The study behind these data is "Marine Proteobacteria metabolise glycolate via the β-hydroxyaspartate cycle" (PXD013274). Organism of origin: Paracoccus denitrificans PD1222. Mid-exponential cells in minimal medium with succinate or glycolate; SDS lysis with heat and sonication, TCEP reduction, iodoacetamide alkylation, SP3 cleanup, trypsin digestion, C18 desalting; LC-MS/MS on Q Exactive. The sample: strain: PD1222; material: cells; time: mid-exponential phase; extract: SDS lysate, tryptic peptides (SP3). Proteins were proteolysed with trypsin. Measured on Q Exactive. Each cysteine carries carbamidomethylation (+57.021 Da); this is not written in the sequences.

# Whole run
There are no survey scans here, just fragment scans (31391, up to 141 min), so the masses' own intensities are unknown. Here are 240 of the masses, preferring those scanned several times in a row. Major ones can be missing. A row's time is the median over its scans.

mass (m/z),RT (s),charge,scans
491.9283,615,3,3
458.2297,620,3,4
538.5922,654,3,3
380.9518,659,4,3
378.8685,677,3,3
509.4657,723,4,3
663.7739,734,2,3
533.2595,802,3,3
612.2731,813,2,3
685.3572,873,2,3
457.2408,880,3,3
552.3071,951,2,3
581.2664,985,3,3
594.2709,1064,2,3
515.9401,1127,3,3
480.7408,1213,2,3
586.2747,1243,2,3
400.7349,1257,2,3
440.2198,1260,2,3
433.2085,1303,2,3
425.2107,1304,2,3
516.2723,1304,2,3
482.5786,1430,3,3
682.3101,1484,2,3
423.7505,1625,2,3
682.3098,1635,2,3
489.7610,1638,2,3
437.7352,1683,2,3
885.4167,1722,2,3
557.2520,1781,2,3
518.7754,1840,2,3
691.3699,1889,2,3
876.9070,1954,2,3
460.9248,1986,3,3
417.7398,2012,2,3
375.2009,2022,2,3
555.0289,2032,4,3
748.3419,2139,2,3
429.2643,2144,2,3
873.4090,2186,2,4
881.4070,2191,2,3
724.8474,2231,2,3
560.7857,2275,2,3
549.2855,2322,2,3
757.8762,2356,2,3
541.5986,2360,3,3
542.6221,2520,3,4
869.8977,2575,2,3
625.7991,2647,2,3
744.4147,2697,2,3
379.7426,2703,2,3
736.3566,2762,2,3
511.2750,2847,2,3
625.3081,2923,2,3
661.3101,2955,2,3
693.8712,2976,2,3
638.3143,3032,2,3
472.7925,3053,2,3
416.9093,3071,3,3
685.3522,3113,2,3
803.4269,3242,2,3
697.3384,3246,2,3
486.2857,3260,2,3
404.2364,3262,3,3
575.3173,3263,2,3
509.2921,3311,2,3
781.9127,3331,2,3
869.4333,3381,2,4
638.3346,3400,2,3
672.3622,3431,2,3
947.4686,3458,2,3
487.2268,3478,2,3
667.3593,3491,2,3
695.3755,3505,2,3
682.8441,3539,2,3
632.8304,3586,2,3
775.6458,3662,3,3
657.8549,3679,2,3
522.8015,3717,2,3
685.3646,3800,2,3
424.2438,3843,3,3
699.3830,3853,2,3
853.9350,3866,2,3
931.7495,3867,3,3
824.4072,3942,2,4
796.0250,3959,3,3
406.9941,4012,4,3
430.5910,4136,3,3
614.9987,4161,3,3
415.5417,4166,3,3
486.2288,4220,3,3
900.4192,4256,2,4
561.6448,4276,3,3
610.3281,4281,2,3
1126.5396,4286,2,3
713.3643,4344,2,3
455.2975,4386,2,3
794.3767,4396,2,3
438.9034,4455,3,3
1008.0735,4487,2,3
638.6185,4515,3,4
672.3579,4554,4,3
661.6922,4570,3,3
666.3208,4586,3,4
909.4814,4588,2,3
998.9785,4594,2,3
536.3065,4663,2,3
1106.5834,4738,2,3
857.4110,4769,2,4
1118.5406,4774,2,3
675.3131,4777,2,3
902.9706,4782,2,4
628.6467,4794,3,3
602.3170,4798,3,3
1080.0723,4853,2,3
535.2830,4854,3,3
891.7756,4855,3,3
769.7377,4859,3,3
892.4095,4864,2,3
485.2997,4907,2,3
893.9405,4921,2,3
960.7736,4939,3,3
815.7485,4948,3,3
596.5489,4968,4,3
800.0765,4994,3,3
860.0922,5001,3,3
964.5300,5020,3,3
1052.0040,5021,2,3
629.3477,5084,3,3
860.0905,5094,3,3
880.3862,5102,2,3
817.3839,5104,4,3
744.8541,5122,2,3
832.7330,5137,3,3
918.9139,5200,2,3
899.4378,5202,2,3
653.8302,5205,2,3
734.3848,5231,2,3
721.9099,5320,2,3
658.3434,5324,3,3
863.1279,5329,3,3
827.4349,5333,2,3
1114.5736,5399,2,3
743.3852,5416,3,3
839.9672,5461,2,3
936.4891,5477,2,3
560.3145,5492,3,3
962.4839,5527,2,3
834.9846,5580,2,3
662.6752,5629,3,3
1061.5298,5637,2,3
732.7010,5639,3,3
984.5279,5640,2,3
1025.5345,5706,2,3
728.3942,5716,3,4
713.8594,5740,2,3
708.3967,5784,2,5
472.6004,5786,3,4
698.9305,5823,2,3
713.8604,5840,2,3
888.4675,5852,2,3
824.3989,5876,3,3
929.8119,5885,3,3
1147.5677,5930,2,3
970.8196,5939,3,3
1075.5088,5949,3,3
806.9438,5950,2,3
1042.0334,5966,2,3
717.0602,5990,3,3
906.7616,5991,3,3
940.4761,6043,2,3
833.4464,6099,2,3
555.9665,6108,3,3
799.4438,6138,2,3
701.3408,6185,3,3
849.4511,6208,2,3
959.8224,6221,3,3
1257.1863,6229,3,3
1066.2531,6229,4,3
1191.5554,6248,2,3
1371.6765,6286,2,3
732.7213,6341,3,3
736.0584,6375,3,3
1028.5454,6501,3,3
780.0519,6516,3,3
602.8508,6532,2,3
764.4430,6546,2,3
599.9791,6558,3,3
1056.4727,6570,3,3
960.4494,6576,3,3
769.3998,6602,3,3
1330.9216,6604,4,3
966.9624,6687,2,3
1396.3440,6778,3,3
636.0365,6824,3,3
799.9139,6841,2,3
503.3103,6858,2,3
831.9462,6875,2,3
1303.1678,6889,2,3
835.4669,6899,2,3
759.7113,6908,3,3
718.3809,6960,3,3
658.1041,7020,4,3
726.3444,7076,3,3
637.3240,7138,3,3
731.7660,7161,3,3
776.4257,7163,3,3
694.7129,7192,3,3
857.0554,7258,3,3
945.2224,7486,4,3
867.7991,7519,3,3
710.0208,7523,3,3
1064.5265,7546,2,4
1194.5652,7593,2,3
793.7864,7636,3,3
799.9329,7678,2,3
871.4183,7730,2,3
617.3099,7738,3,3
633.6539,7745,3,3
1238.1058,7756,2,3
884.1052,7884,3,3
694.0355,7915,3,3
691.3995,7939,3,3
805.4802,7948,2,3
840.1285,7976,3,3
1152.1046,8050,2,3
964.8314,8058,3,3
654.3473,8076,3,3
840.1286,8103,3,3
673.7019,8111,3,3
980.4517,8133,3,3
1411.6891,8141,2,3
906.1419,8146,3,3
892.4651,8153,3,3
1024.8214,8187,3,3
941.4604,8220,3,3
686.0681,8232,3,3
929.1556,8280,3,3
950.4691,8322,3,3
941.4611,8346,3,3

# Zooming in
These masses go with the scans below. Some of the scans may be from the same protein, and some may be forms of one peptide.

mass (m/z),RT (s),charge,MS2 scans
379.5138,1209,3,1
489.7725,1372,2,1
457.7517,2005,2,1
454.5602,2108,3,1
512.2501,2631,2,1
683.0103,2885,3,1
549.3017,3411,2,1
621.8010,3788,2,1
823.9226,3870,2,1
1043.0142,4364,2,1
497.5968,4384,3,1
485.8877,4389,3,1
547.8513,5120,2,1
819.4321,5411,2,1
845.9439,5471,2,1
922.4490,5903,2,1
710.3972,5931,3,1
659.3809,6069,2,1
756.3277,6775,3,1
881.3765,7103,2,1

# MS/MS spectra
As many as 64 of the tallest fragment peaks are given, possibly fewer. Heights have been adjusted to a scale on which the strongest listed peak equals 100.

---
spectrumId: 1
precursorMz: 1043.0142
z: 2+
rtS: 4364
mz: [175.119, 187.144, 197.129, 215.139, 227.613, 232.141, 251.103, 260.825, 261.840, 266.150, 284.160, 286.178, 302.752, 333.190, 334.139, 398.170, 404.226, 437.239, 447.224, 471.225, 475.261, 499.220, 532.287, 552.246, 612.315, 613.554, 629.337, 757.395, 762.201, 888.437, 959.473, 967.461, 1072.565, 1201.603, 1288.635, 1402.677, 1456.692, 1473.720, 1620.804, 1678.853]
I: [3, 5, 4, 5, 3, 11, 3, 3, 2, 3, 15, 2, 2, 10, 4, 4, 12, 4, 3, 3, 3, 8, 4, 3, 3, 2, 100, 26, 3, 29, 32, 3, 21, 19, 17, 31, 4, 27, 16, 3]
Top hit: ITSYFANSELAMQPGAATGR [probable, 90%]
Peak annotations: y1 (175.119), a2 (187.144), b2-H2O (197.129), b2 (215.139), y2 (232.141), int(SY) (251.103), b3-H2O (284.160), y3 (333.190), int(SYF) (398.170), y4 (404.226), b4-H2O (447.224), y5 (475.261), int(TSYF) (499.220), y6 (532.287), y7-NH3 (612.315), y7 (629.337), y8 (757.395), y9 (888.437), y10 (959.473), y11 (1072.565), y12 (1201.603), y13 (1288.635), y14 (1402.677), b13 (1456.692), y15 (1473.720)

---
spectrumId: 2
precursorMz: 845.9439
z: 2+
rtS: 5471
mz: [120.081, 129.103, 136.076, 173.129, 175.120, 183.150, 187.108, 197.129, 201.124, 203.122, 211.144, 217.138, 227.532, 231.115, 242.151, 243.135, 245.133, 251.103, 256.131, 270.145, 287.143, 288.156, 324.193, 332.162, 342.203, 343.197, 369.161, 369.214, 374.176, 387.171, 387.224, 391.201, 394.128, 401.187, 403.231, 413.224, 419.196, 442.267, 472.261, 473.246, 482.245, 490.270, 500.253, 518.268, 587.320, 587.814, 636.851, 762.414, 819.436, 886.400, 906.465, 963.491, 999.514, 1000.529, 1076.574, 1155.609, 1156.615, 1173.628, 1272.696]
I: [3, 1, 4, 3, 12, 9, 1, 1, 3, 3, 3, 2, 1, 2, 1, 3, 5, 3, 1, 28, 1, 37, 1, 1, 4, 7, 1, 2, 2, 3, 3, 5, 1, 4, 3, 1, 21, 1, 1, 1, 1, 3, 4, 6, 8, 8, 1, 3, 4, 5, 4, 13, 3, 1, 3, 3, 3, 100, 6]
Top hit: SSLMVPIGSGPYVIDR [secure, 99%]
Peak annotations: imm Y (136.076), int(SL-CO) (173.129), y1 (175.120), int(PI-CO) (183.150), int(VP) (197.129), int(SL) (201.124), int(MV-CO) (203.122), int(PI) (211.144), int(LM-CO) (217.138), int(MV) (231.115), int(LM) (245.133), b3-H2O (270.145), b3 (288.156), int(SLM) (332.162), a4 (391.201), b4-H2O (401.187), y3 (403.231), b4 (419.196), y9-H2O++ (473.246), y9++ (482.245), a5 (490.270), b5-H2O (500.253), b5 (518.268), y11++ (587.320), y12++ (636.851), y6 (762.414), y7 (819.436), y8 (906.465), y9 (963.491), y10 (1076.574), y11-H2O (1155.609), y11-H2O iso1 (1156.615), y11 (1173.628), y12 (1272.696)

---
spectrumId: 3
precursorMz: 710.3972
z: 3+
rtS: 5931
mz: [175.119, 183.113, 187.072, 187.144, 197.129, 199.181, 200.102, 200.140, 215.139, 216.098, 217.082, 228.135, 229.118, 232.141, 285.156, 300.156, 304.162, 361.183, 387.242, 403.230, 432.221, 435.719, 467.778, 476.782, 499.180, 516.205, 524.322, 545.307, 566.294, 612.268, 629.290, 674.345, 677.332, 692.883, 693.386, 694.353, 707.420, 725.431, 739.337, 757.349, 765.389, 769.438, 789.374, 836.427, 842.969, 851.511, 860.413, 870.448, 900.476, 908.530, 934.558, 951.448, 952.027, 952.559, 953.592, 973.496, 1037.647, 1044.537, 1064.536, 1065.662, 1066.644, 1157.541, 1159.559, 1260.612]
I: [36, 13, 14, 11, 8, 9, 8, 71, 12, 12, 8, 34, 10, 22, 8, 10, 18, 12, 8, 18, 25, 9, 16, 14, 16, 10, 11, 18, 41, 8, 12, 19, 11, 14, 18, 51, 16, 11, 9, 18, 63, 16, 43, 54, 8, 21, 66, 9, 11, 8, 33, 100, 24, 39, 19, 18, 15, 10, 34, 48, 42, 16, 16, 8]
Top hit: NLGIRPTVTLLDAAQYVER [secure, 99%]
Peak annotations: y1 (175.119), int(DA) (187.072), int(TL-CO) (187.144), int(TL-H2O) (197.129), int(AQ) (200.102), a2 (200.140), int(TL) (215.139), b2 (228.135), int(LD) (229.118), b3 (285.156), int(LDA) (300.156), y2 (304.162), y3 (403.230), b9-H2O++ (467.778), b9++ (476.782), b10-H2O++ (524.322), y4 (566.294), y5-NH3 (677.332), y5 (694.353), y6 (765.389), y7 (836.427), b8 (851.511), y8 (951.448), b9 (952.559), y9 (1064.536)
Probably co-isolated: QGSGGEIQLTDAIADEIAEGR, 3+, precursor 710.68. Ions: y2 (232.141), y3 (361.183), y4 (432.221), b6 (516.205), y5 (545.307), b7 (629.290), y6 (674.345), b8 (757.349), y7 (789.374), y8 (860.413), y9 (973.496), y10 (1044.537), b12 (1157.541), y11 (1159.559), y12 (1260.612)

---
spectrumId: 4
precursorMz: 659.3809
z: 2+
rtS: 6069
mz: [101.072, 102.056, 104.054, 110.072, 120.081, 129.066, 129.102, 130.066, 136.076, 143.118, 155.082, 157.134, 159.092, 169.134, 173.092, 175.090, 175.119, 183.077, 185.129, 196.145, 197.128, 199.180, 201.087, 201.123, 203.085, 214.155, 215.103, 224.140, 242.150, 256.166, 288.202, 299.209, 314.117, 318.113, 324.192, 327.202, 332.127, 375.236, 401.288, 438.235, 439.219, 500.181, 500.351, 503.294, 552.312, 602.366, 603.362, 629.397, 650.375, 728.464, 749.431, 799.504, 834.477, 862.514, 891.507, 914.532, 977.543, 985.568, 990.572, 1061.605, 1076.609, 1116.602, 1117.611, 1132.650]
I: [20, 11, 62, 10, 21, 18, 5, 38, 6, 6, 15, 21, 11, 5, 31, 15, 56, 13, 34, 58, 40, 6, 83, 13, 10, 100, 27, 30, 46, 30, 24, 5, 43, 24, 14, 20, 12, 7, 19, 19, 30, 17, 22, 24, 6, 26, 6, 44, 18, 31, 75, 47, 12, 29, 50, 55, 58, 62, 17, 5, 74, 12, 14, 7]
Top hit: QIVDIFVQSLR [secure, 99%]
Peak annotations: a1 (101.072), imm F (120.081), y1 (175.119), a2 (214.155), b2-H2O (224.140), b2 (242.150), y2 (288.202), b3-NH3 (324.192), y3 (375.236), b4-H2O (438.235), b4-NH3 (439.219), y4 (503.294), y5 (602.366), parent-H2O++ (650.375), y6 (749.431), y7 (862.514), y8 (977.543), y9 (1076.609)
Probably co-isolated: EAMADAVEVLLR, 2+, precursor 658.85. Ions: b2 (201.087), b3 (332.127), y3 (401.288), y5 (629.397), y6 (728.464), y7 (799.504), y8 (914.532), y9 (985.568)

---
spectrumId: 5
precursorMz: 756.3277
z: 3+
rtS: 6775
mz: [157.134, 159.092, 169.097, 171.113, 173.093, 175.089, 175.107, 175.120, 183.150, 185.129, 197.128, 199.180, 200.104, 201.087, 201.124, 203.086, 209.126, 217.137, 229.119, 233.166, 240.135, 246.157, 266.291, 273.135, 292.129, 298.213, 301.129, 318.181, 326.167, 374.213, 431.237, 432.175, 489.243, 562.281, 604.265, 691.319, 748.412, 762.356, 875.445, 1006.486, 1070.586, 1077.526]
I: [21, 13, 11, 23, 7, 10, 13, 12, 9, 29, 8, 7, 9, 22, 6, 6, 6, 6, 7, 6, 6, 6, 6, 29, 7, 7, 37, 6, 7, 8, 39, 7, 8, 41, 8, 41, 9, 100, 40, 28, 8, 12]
Top hit: NWMGMDSPAAEAMIAEMGQAR [secure, 99%]
Peak annotations: int(IA-CO) (157.134), imm W (159.092), int(PA) (169.097), int(AE-CO) (173.093), int(AM-CO) (175.089), y1 (175.120), int(IA) (185.129), int(QA) (200.104), int(AE) (201.087), int(AM) (203.086), int(PAA) (240.135), y2 (246.157), a2 (273.135), b2 (301.129), y3 (374.213), y4 (431.237), b3 (432.175), y5 (562.281), y6 (691.319), y7 (762.356), y8 (875.445), y9 (1006.486), y10 (1077.526)

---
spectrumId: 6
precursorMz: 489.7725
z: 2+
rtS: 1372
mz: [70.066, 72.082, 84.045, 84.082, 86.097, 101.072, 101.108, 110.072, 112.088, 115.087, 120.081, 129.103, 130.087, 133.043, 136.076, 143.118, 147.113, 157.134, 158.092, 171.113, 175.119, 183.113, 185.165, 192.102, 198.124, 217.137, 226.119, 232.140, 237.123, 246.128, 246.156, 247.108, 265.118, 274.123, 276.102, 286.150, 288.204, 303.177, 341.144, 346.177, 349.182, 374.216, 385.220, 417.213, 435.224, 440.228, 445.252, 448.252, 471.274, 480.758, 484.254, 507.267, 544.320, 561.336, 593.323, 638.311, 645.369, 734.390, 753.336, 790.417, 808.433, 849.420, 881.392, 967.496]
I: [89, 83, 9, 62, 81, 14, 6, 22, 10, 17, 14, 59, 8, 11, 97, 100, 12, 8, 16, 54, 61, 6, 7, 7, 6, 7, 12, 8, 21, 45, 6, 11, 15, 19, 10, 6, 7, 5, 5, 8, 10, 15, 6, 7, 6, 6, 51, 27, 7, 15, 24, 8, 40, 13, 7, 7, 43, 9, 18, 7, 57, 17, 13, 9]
Top hit: AVYTVAAQR [secure, 99%]
Peak annotations: imm V (72.082), imm Q-NH3 (84.045), imm Q (101.072), imm R-NH3 (112.088), imm Y (136.076), a2 (143.118), y1-NH3 (158.092), b2 (171.113), y1 (175.119), int(YT-CO) (237.123), int(YT-H2O) (247.108), int(YT) (265.118), y2-NH3 (286.150), y2 (303.177), y3 (374.216), b4-H2O (417.213), b4 (435.224), y4 (445.252), y5 (544.320), y6 (645.369), y7-H2O (790.417), y7 (808.433)

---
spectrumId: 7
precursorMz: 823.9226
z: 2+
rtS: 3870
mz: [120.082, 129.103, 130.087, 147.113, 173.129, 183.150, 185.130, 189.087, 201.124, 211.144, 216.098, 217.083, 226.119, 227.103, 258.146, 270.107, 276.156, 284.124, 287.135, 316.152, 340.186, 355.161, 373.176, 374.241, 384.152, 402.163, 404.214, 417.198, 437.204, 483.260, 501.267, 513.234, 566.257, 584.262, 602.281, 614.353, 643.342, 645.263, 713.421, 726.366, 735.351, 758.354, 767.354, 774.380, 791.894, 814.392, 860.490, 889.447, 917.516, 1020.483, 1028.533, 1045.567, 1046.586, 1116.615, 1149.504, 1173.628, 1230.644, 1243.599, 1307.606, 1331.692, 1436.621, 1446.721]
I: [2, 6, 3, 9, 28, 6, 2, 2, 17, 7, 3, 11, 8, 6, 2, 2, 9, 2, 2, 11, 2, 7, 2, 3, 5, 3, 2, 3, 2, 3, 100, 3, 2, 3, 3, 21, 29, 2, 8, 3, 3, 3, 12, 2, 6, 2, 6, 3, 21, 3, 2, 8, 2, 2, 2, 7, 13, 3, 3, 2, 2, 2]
Top hit: SLDTGGAQGFVLPQEK [secure, 99%]
Peak annotations: imm F (120.082), y1-H2O (129.103), y1-NH3 (130.087), y1 (147.113), a2 (173.129), int(DT-CO) (189.087), b2 (201.124), int(TGG) (216.098), int(DT) (217.083), int(PQ) (226.119), y2-H2O (258.146), y2 (276.156), int(TGGA) (287.135), b3 (316.152), int(PQE) (355.161), y3 (404.214), b4 (417.198), y4-H2O (483.260), y4 (501.267), b6-H2O (513.234), b7-H2O (584.262), b7 (602.281), y5 (614.353), y6 (713.421), y7 (860.490), y8 (917.516), y9-NH3 (1028.533), y9 (1045.567), y10 (1116.615), y11 (1173.628), y12 (1230.644), y13 (1331.692), y14 (1446.721)
Probably co-isolated: LPEGTEMVM(+15.99)PGDNLK, 2+, precursor 823.89. Ions: b2 (211.144), b3 (340.186), y3 (374.241), y6 (643.342), y8 (889.447), y9 (1020.483), y12 (1307.606)

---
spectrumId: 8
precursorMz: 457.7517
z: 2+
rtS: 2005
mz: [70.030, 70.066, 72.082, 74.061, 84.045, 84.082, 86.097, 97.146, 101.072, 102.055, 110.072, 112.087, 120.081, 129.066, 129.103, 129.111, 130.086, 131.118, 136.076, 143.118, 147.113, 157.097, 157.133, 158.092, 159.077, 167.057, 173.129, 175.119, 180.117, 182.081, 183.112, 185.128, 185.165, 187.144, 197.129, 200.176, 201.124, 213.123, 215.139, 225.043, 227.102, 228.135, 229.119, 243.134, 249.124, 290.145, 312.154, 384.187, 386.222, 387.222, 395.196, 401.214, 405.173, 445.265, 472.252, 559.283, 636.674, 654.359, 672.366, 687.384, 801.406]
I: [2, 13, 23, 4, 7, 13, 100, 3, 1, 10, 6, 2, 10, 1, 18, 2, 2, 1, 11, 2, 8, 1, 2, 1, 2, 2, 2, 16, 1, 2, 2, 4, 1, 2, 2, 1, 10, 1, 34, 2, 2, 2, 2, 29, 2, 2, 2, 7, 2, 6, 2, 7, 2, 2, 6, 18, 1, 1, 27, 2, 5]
Top hit: LELSAPER [secure, 99%]
Peak annotations: imm P (70.066), imm E-H2O (84.045), imm L/I (86.097), imm E (102.055), imm R-NH3 (112.087), y1-NH3 (158.092), int(SA) (159.077), int(LS-CO) (173.129), y1 (175.119), int(LS-H2O) (183.112), int(LS) (201.124), a2 (215.139), int(PE) (227.102), b2 (243.134), y3-NH3 (384.187), y3 (401.214), y4 (472.252), y5 (559.283), y6-H2O (654.359), y6 (672.366), y7 (801.406)

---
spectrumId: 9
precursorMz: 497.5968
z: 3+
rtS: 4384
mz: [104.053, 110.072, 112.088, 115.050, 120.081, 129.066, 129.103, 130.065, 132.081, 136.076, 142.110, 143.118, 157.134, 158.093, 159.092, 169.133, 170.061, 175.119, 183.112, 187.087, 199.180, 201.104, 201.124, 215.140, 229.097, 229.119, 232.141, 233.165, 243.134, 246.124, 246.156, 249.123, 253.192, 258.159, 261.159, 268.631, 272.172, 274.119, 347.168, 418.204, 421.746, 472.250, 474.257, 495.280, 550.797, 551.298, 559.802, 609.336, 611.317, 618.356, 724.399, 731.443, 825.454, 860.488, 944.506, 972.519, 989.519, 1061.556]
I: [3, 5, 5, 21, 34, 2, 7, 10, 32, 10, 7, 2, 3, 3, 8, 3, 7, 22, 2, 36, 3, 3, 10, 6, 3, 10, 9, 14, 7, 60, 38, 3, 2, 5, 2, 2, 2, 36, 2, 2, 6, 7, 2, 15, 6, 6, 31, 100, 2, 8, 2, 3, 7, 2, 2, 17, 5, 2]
Top hit: SWVEFTLRPEAR [secure, 99%]
Peak annotations: imm R-NH3 (112.088), imm F (120.081), y1-NH3 (158.093), imm W (159.092), y1 (175.119), int(VE-CO) (201.124), int(TL) (215.140), int(VE) (229.119), a2 (246.124), y2 (246.156), int(FT) (249.123), b2 (274.119), y7++ (421.746), y4 (472.250), y8++ (495.280), y9-H2O++ (550.797), y9-H2O++ iso1 (551.298), y9++ (559.802), y10++ (609.336), y7-NH3 (825.454), y8-NH3 (972.519)

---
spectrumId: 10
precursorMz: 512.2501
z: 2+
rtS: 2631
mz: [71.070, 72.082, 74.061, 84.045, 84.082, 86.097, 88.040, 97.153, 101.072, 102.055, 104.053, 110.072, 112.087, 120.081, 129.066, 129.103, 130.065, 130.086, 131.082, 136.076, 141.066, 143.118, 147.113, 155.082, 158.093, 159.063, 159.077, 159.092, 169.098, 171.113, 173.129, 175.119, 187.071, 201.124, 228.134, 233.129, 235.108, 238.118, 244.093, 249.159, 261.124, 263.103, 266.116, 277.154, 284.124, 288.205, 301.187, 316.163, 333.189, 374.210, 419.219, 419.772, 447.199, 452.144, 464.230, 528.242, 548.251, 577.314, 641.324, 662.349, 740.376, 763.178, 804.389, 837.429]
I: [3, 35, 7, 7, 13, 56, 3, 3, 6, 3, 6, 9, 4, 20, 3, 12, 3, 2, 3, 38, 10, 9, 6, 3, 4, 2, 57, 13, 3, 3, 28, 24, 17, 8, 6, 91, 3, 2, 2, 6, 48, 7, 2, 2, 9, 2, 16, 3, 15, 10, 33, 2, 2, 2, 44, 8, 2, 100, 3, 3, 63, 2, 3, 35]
Top hit: DAPYLMSAR [secure, 99%]
Peak annotations: imm L/I (86.097), a1 (88.040), imm M (104.053), imm R-NH3 (112.087), imm Y (136.076), y1-NH3 (158.093), a2 (159.077), int(AP) (169.098), y1 (175.119), b2 (187.071), int(PY-CO) (233.129), int(YL-CO) (249.159), int(PY) (261.124), b3-H2O (266.116), int(YL) (277.154), b3 (284.124), y3-NH3 (316.163), y3 (333.189), int(PYL) (374.210), y7++ (419.219), y4-NH3 (447.199), y4 (464.230), y5 (577.314), y6 (740.376), y7 (837.429)

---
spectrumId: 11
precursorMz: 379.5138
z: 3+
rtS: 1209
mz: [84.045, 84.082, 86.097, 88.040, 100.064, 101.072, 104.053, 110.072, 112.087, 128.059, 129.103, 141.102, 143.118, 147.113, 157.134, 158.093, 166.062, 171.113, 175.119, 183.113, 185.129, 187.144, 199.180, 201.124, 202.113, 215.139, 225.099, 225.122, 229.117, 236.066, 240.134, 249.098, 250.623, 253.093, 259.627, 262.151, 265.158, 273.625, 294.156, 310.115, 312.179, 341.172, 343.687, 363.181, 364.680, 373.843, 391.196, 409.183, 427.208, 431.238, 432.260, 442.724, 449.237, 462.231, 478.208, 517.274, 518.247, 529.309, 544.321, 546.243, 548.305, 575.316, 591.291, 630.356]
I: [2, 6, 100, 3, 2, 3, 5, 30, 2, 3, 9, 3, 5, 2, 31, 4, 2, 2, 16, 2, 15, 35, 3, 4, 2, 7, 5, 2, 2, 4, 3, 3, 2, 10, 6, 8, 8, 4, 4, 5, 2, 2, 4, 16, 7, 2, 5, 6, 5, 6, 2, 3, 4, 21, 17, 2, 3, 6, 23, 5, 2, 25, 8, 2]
Top hit: DHGVHIDGMR [secure, 99%]
Peak annotations: imm L/I (86.097), a1 (88.040), imm M (104.053), imm H (110.072), imm R-NH3 (112.087), y1-NH3 (158.093), y1 (175.119), int(ID-CO) (201.124), a2 (225.099), int(ID) (229.117), b2 (253.093), b5++ (273.625), int(HGV) (294.156), b3 (310.115), y9+++ (341.172), y3 (363.181), y6++ (364.680), parent-NH3+++ (373.843), b4 (409.183), y8++ (442.724), y4 (478.208), a5 (518.247), b5 (546.243), y5 (591.291)

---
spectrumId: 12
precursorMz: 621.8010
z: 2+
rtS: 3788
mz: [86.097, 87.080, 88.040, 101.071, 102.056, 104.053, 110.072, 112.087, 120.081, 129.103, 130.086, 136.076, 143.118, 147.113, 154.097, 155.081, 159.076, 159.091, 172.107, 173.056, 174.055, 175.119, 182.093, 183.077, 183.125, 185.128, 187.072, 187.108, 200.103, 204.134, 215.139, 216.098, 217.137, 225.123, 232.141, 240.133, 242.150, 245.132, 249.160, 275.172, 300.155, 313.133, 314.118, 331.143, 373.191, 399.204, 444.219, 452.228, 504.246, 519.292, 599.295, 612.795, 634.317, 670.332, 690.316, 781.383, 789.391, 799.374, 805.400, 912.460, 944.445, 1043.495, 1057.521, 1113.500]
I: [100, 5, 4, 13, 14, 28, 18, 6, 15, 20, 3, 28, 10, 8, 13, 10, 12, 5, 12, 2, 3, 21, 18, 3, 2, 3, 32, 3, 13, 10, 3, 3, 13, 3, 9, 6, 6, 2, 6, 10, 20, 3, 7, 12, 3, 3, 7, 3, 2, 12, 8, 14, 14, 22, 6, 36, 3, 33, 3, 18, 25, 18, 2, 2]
Top hit: QAMIEAFNYR [secure, 99%]
Peak annotations: imm L/I (86.097), a1 (101.071), imm E (102.056), imm M (104.053), imm R-NH3 (112.087), imm F (120.081), imm Y (136.076), a2 (172.107), y1 (175.119), b2-H2O (182.093), b2-NH3 (183.077), b2 (200.103), int(MI-CO) (217.137), int(MI) (245.132), b3-H2O (313.133), b3-NH3 (314.118), b3 (331.143), y3 (452.228), y4 (599.295), parent-H2O++ (612.795), y5 (670.332), y6 (799.374), y7 (912.460), y8 (1043.495)
Probably co-isolated: DALYFDGSISR, 2+, precursor 622.30. Ions: b2 (187.072), b3 (300.155), y5 (519.292), y6 (634.317), y7 (781.383), y8 (944.445)

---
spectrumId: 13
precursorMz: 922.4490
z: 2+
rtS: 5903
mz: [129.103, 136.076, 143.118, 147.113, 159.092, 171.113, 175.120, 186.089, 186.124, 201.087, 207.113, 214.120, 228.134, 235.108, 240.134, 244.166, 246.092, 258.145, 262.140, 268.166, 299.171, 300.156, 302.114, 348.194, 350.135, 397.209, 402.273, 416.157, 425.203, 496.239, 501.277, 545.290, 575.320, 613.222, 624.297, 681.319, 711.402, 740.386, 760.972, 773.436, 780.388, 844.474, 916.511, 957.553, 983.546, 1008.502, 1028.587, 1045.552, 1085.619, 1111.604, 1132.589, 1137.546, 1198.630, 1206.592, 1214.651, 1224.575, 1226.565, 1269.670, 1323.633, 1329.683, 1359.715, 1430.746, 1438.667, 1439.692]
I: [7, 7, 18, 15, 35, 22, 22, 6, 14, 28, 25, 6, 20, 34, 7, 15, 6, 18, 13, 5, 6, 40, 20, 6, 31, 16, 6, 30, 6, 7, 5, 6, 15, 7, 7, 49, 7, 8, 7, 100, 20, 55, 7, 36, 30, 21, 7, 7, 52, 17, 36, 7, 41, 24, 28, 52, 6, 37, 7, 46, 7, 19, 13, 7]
Top hit: WDNVDEGALAPGLSLMR [probable, 90%]
Peak annotations: imm W (159.092), y1 (175.120), int(PGL) (268.166), b2 (302.114), b3 (416.157), b5-NH3 (613.222), y7 (773.436), y8 (844.474), y9 (957.553), y10 (1028.587), y11 (1085.619), y12 (1214.651), y13 (1329.683)
Probably co-isolated: GLSFDVSEDLVGGAAYDK, 2+, precursor 921.94. Ions: y1 (147.113), b2 (171.113), b3 (258.145), y2 (262.140), y3 (425.203), y4 (496.239), y6 (624.297), y7 (681.319), y8 (780.388), y10 (1008.502), y11 (1137.546), y12 (1224.575), y14 (1438.667)

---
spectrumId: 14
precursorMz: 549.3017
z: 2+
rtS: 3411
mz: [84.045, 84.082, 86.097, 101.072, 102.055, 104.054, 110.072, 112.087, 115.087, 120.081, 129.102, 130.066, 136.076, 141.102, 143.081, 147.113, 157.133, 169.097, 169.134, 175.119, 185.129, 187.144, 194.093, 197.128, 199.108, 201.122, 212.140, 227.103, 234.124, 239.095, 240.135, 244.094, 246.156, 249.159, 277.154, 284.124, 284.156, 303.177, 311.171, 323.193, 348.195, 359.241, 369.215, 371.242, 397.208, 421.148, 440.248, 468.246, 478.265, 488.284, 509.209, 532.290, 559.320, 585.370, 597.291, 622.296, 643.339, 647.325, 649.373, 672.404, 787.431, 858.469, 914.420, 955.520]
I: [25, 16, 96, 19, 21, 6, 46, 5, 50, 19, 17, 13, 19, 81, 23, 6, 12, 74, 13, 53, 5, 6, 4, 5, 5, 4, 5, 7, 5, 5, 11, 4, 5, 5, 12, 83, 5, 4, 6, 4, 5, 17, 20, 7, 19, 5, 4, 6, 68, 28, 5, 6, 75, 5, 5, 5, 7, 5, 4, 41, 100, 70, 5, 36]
Top hit: AAPADLAELAR [secure, 99%]
Peak annotations: imm E-H2O (84.045), imm L/I (86.097), imm E (102.055), imm R-NH3 (112.087), a2 (115.087), int(AP-CO) (141.102), b2 (143.081), int(LA-CO) (157.133), int(AP) (169.097), y1 (175.119), int(LA) (185.129), a3 (212.140), b3 (240.135), y2 (246.156), int(PAD) (284.124), b4 (311.171), y3 (359.241), int(PADL) (397.208), int(PADLA) (468.246), y9++ (478.265), y4 (488.284), y5 (559.320), int(PADLAE) (597.291), y6 (672.404), y7 (787.431), y8 (858.469), y9 (955.520)

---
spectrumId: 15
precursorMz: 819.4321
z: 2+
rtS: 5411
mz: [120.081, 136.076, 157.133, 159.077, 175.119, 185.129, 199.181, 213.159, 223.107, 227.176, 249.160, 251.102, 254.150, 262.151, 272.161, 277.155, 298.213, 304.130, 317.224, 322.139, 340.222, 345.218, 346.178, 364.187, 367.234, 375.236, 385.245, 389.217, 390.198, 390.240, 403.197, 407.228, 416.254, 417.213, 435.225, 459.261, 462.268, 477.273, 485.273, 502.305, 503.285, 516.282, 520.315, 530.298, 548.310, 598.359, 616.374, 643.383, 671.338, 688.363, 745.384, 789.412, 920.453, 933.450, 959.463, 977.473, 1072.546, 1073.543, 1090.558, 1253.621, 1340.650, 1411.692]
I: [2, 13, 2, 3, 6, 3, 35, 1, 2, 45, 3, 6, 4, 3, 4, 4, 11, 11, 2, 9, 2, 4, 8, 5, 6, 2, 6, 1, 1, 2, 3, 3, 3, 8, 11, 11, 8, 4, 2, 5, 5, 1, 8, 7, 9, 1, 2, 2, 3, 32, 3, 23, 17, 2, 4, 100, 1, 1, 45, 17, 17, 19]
Top hit: LLASYLGMTPESLSR [secure, 99%]
Peak annotations: imm Y (136.076), int(LA-CO) (157.133), int(AS) (159.077), y1 (175.119), int(LA) (185.129), a2 (199.181), int(SY-CO) (223.107), b2 (227.176), int(YL-CO) (249.160), int(SY) (251.102), int(LAS-H2O) (254.150), y2 (262.151), int(LAS) (272.161), int(YL) (277.155), b3 (298.213), int(ASY-H2O) (304.130), int(ASY) (322.139), int(SYL-H2O) (346.178), int(SYL) (364.187), b4-H2O (367.234), y3 (375.236), b4 (385.245), int(LASY) (435.225), y4 (462.268), a5 (520.315), b5-H2O (530.298), b5 (548.310), b6-H2O (643.383), y6-NH3 (671.338), y6 (688.363), y7 (789.412), y8 (920.453), y9-H2O (959.463), y9 (977.473), y10-H2O (1072.546), y10-H2O iso1 (1073.543), y10 (1090.558), y11 (1253.621), y12 (1340.650), y13 (1411.692)

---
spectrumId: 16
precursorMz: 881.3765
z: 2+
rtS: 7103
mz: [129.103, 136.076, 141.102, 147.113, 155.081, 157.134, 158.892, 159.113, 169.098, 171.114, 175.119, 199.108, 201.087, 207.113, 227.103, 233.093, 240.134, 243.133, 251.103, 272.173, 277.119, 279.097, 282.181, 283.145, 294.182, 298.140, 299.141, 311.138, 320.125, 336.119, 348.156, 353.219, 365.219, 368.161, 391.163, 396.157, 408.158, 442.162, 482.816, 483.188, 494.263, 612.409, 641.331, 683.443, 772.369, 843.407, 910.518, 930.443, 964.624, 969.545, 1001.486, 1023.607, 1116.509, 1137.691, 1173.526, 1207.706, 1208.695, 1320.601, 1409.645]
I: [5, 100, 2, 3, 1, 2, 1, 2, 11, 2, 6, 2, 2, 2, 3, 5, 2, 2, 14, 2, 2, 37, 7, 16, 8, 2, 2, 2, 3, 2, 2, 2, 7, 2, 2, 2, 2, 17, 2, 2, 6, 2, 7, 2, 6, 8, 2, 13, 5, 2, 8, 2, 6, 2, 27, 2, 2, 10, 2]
Top hit: YDYFGDASAMFEAFK [secure, 99%]
Peak annotations: y1-H2O (129.103), imm Y (136.076), y1 (147.113), int(EA) (201.087), a2 (251.103), int(FE) (277.119), b2 (279.097), int(YF-CO) (283.145), y2 (294.182), int(YF) (311.138), int(FGD) (320.125), int(FEA) (348.156), y3 (365.219), int(YFG) (368.161), int(FGDA) (391.163), int(MFE) (408.158), b3 (442.162), int(DYFG) (483.188), y4 (494.263), y5 (641.331), y6 (772.369), y7 (843.407), y8 (930.443), y9 (1001.486), y10 (1116.509), y11 (1173.526), y12 (1320.601)

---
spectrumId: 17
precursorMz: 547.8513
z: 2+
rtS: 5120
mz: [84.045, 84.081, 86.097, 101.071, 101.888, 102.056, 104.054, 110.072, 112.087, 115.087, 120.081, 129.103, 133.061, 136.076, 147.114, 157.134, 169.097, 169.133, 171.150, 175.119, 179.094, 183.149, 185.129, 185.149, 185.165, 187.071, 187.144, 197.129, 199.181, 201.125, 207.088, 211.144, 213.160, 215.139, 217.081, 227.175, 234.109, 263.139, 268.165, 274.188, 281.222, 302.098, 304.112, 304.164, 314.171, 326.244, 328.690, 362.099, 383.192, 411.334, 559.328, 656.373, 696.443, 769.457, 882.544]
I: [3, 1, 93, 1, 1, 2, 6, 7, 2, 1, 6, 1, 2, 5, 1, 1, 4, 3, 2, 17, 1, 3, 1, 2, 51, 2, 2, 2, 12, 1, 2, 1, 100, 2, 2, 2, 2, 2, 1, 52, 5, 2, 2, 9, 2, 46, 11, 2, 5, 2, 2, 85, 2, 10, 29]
Top hit: IVLIPAVDVR [secure, 99%]
Peak annotations: imm L/I (86.097), imm R-NH3 (112.087), int(PA) (169.097), y1 (175.119), int(IP-CO) (183.149), a2 (185.165), int(LI-CO) (199.181), int(IP) (211.144), b2 (213.160), int(LI) (227.175), int(PAV) (268.165), y2 (274.188), int(VDV) (314.171), b3 (326.244), y6++ (328.690), int(PAVD) (383.192), y6 (656.373), y7 (769.457), y8 (882.544)

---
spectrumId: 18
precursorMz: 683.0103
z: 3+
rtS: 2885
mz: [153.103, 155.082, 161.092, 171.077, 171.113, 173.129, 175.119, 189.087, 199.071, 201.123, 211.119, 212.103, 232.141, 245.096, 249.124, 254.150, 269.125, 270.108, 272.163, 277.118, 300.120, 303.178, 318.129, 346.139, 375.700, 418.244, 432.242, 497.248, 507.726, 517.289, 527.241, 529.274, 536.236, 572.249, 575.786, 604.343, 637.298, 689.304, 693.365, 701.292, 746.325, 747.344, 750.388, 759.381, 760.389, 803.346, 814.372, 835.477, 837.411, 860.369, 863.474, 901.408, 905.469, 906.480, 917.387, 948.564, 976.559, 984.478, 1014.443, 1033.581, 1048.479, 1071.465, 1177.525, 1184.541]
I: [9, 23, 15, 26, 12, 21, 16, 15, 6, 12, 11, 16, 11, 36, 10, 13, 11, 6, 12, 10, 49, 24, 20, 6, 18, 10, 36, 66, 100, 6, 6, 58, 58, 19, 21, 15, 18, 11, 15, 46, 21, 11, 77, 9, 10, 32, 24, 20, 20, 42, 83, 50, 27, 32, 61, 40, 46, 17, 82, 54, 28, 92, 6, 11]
Top hit: ARPGDPVGLIGPGGGGCPEAGR [secure, 99%]
Peak annotations: int(PG) (155.082), int(GL) (171.113), y1 (175.119), b2-NH3 (211.119), int(GPG) (212.103), y2 (232.141), b5++ (249.124), int(PVG) (254.150), int(GPGG) (269.125), int(PGD) (270.108), y3 (303.178), b8++ (375.700), b9++ (432.242), b5 (497.248), y11++ (507.726), b11++ (517.289), y5 (529.274), y12++ (536.236), y6 (689.304), b7 (693.365), y7 (746.325), b8 (750.388), y8 (803.346), a9 (835.477), y9 (860.369), b9 (863.474), y10 (917.387), a10 (948.564), b10 (976.559), y11 (1014.443), b11 (1033.581), y12 (1071.465), y13 (1184.541)
Probably co-isolated: TSEFSIESM(+15.99)YR, 2+, precursor 683.30. Ions: b2 (189.087), b3 (318.129), y4 (572.249), y5 (701.292), y6 (814.372), y7 (901.408), y8 (1048.479), y9 (1177.525)

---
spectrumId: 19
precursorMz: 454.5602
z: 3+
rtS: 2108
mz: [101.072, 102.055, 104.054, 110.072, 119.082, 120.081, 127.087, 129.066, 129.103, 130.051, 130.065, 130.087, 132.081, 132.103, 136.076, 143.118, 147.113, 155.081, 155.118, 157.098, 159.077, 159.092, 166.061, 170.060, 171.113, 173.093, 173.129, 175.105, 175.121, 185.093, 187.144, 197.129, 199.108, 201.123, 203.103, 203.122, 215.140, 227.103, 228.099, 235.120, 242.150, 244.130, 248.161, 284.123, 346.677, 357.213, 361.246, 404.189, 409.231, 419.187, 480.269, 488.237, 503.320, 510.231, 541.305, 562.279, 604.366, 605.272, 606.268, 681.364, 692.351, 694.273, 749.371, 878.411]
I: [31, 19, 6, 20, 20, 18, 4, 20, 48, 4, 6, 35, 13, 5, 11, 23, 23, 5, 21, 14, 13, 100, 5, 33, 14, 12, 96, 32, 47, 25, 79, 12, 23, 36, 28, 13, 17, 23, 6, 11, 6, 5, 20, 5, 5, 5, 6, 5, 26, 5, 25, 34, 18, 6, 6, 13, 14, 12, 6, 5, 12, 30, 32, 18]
Top hit: TVWPEGPDAPHR [secure, 99%]
Peak annotations: imm E (102.055), imm H (110.072), imm W (159.092), a2 (173.129), y1 (175.121), b2 (201.123), int(PEG) (284.123), y6++ (346.677), y3 (409.231), y4 (480.269), y9++ (488.237), y6 (692.351), y7 (749.371), y8 (878.411)

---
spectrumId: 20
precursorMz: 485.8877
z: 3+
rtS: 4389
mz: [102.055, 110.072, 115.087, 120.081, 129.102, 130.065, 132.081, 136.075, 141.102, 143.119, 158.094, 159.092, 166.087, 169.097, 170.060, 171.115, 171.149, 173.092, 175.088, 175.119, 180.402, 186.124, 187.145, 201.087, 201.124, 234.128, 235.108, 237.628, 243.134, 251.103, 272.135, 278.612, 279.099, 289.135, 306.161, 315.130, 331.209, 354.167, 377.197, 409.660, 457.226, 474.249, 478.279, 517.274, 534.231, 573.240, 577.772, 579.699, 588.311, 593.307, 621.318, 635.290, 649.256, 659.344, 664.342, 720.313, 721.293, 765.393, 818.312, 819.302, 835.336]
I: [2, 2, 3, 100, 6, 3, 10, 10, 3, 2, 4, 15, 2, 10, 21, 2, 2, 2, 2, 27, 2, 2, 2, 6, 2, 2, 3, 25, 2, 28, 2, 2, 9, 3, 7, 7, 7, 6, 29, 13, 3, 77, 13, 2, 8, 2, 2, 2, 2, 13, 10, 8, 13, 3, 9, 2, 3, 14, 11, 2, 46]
Top hit: WDRDFDFPAMR [secure, 99%]
Peak annotations: imm F (120.081), int(PA-CO) (141.102), y1-NH3 (158.094), imm W (159.092), int(PA) (169.097), y1 (175.119), y4++ (237.628), int(DR) (272.135), b4-NH3++ (278.612), y2-NH3 (289.135), y2 (306.161), y3 (377.197), b6-NH3++ (409.660), y4-NH3 (457.226), y4 (474.249), int(DRDF) (534.231), b4 (573.240), y9++ (577.772), y5 (621.318), y10++ (635.290), b5 (720.313), b6-NH3 (818.312), b6 (835.336)
Probably co-isolated: DYAENVTADFGVR, 3+, precursor 486.23. Ions: b2 (279.099), y3 (331.209), y4 (478.279), y5 (593.307), y6 (664.342), y7 (765.393)

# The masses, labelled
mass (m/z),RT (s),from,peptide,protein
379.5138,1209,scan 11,DHGVHIDGMR,"Putative transcriptional regulator, Crp/Fnr family (A1B9V8)"
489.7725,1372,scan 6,AVYTVAAQR,"FAD-binding 9, siderophore-interacting domain protein (A1B9W0)"
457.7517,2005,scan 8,LELSAPER,"FAD-binding 9, siderophore-interacting domain protein (A1B9W0)"
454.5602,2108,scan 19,TVWPEGPDAPHR,"FAD-binding 9, siderophore-interacting domain protein (A1B9W0)"
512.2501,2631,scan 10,DAPYLMSAR,"Putative transcriptional regulator, Crp/Fnr family (A1B9V8)"
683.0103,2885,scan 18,ARPGDPVGLIGPGGGGCPEAGR,"FAD-binding 9, siderophore-interacting domain protein (A1B9W0)"
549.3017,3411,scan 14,AAPADLAELAR,"FAD-binding 9, siderophore-interacting domain protein (A1B9W0)"
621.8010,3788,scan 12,QAMIEAFNYR,"Extracellular solute-binding protein, family 5 (A1B0J8)"
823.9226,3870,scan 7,SLDTGGAQGFVLPQEK,"Putative transcriptional regulator, Crp/Fnr family (A1B9V8)"
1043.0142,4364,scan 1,ITSYFANSELAMQPGAATGR,"Extracellular solute-binding protein, family 5 (A1B0J8)"
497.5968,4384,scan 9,SWVEFTLRPEAR,"Extracellular solute-binding protein, family 5 (A1B0J8)"
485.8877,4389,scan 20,WDRDFDFPAMR,"Extracellular solute-binding protein, family 5 (A1B0J8)"
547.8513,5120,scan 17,IVLIPAVDVR,"Putative transcriptional regulator, Crp/Fnr family (A1B9V8)"
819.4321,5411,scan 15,LLASYLGMTPESLSR,"Putative transcriptional regulator, Crp/Fnr family (A1B9V8)"
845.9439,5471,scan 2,SSLMVPIGSGPYVIDR,"Extracellular solute-binding protein, family 5 (A1B0J8)"
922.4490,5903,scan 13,WDNVDEGALAPGLSLMR,"FAD-binding 9, siderophore-interacting domain protein (A1B9W0)"
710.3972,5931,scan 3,NLGIRPTVTLLDAAQYVER,"Extracellular solute-binding protein, family 5 (A1B0J8)"
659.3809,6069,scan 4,QIVDIFVQSLR,"Extracellular solute-binding protein, family 5 (A1B0J8)"
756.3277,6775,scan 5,NWMGMDSPAAEAMIAEMGQAR,"Extracellular solute-binding protein, family 5 (A1B0J8)"
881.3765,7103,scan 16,YDYFGDASAMFEAFK,"Extracellular solute-binding protein, family 5 (A1B0J8)"

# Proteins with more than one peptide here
- Scans 1, 2, 3, 4, 5, 9, 12, 16 and 20: 9 peptides of Extracellular solute-binding protein, family 5 (Pden_0931, A1B0J8). These scans cover residues 126-137, 216-231, 265-279, 294-304, 340-349, 363-382, 465-494 and 533-553 of its 618 residues.
- Scans 6, 8, 13, 14, 18 and 19: 6 peptides of FAD-binding 9, siderophore-interacting domain protein (Pden_4240, A1B9W0). These scans cover residues 62-69, 92-108, 161-181, 204-225 and 255-265 of its 325 residues.
- Scans 7, 10, 11, 15 and 17: 5 peptides of Putative transcriptional regulator, Crp/Fnr family (Pden_4238, A1B9V8). These scans cover residues 89-97, 104-113, 161-176, 178-192 and 199-208 of its 234 residues.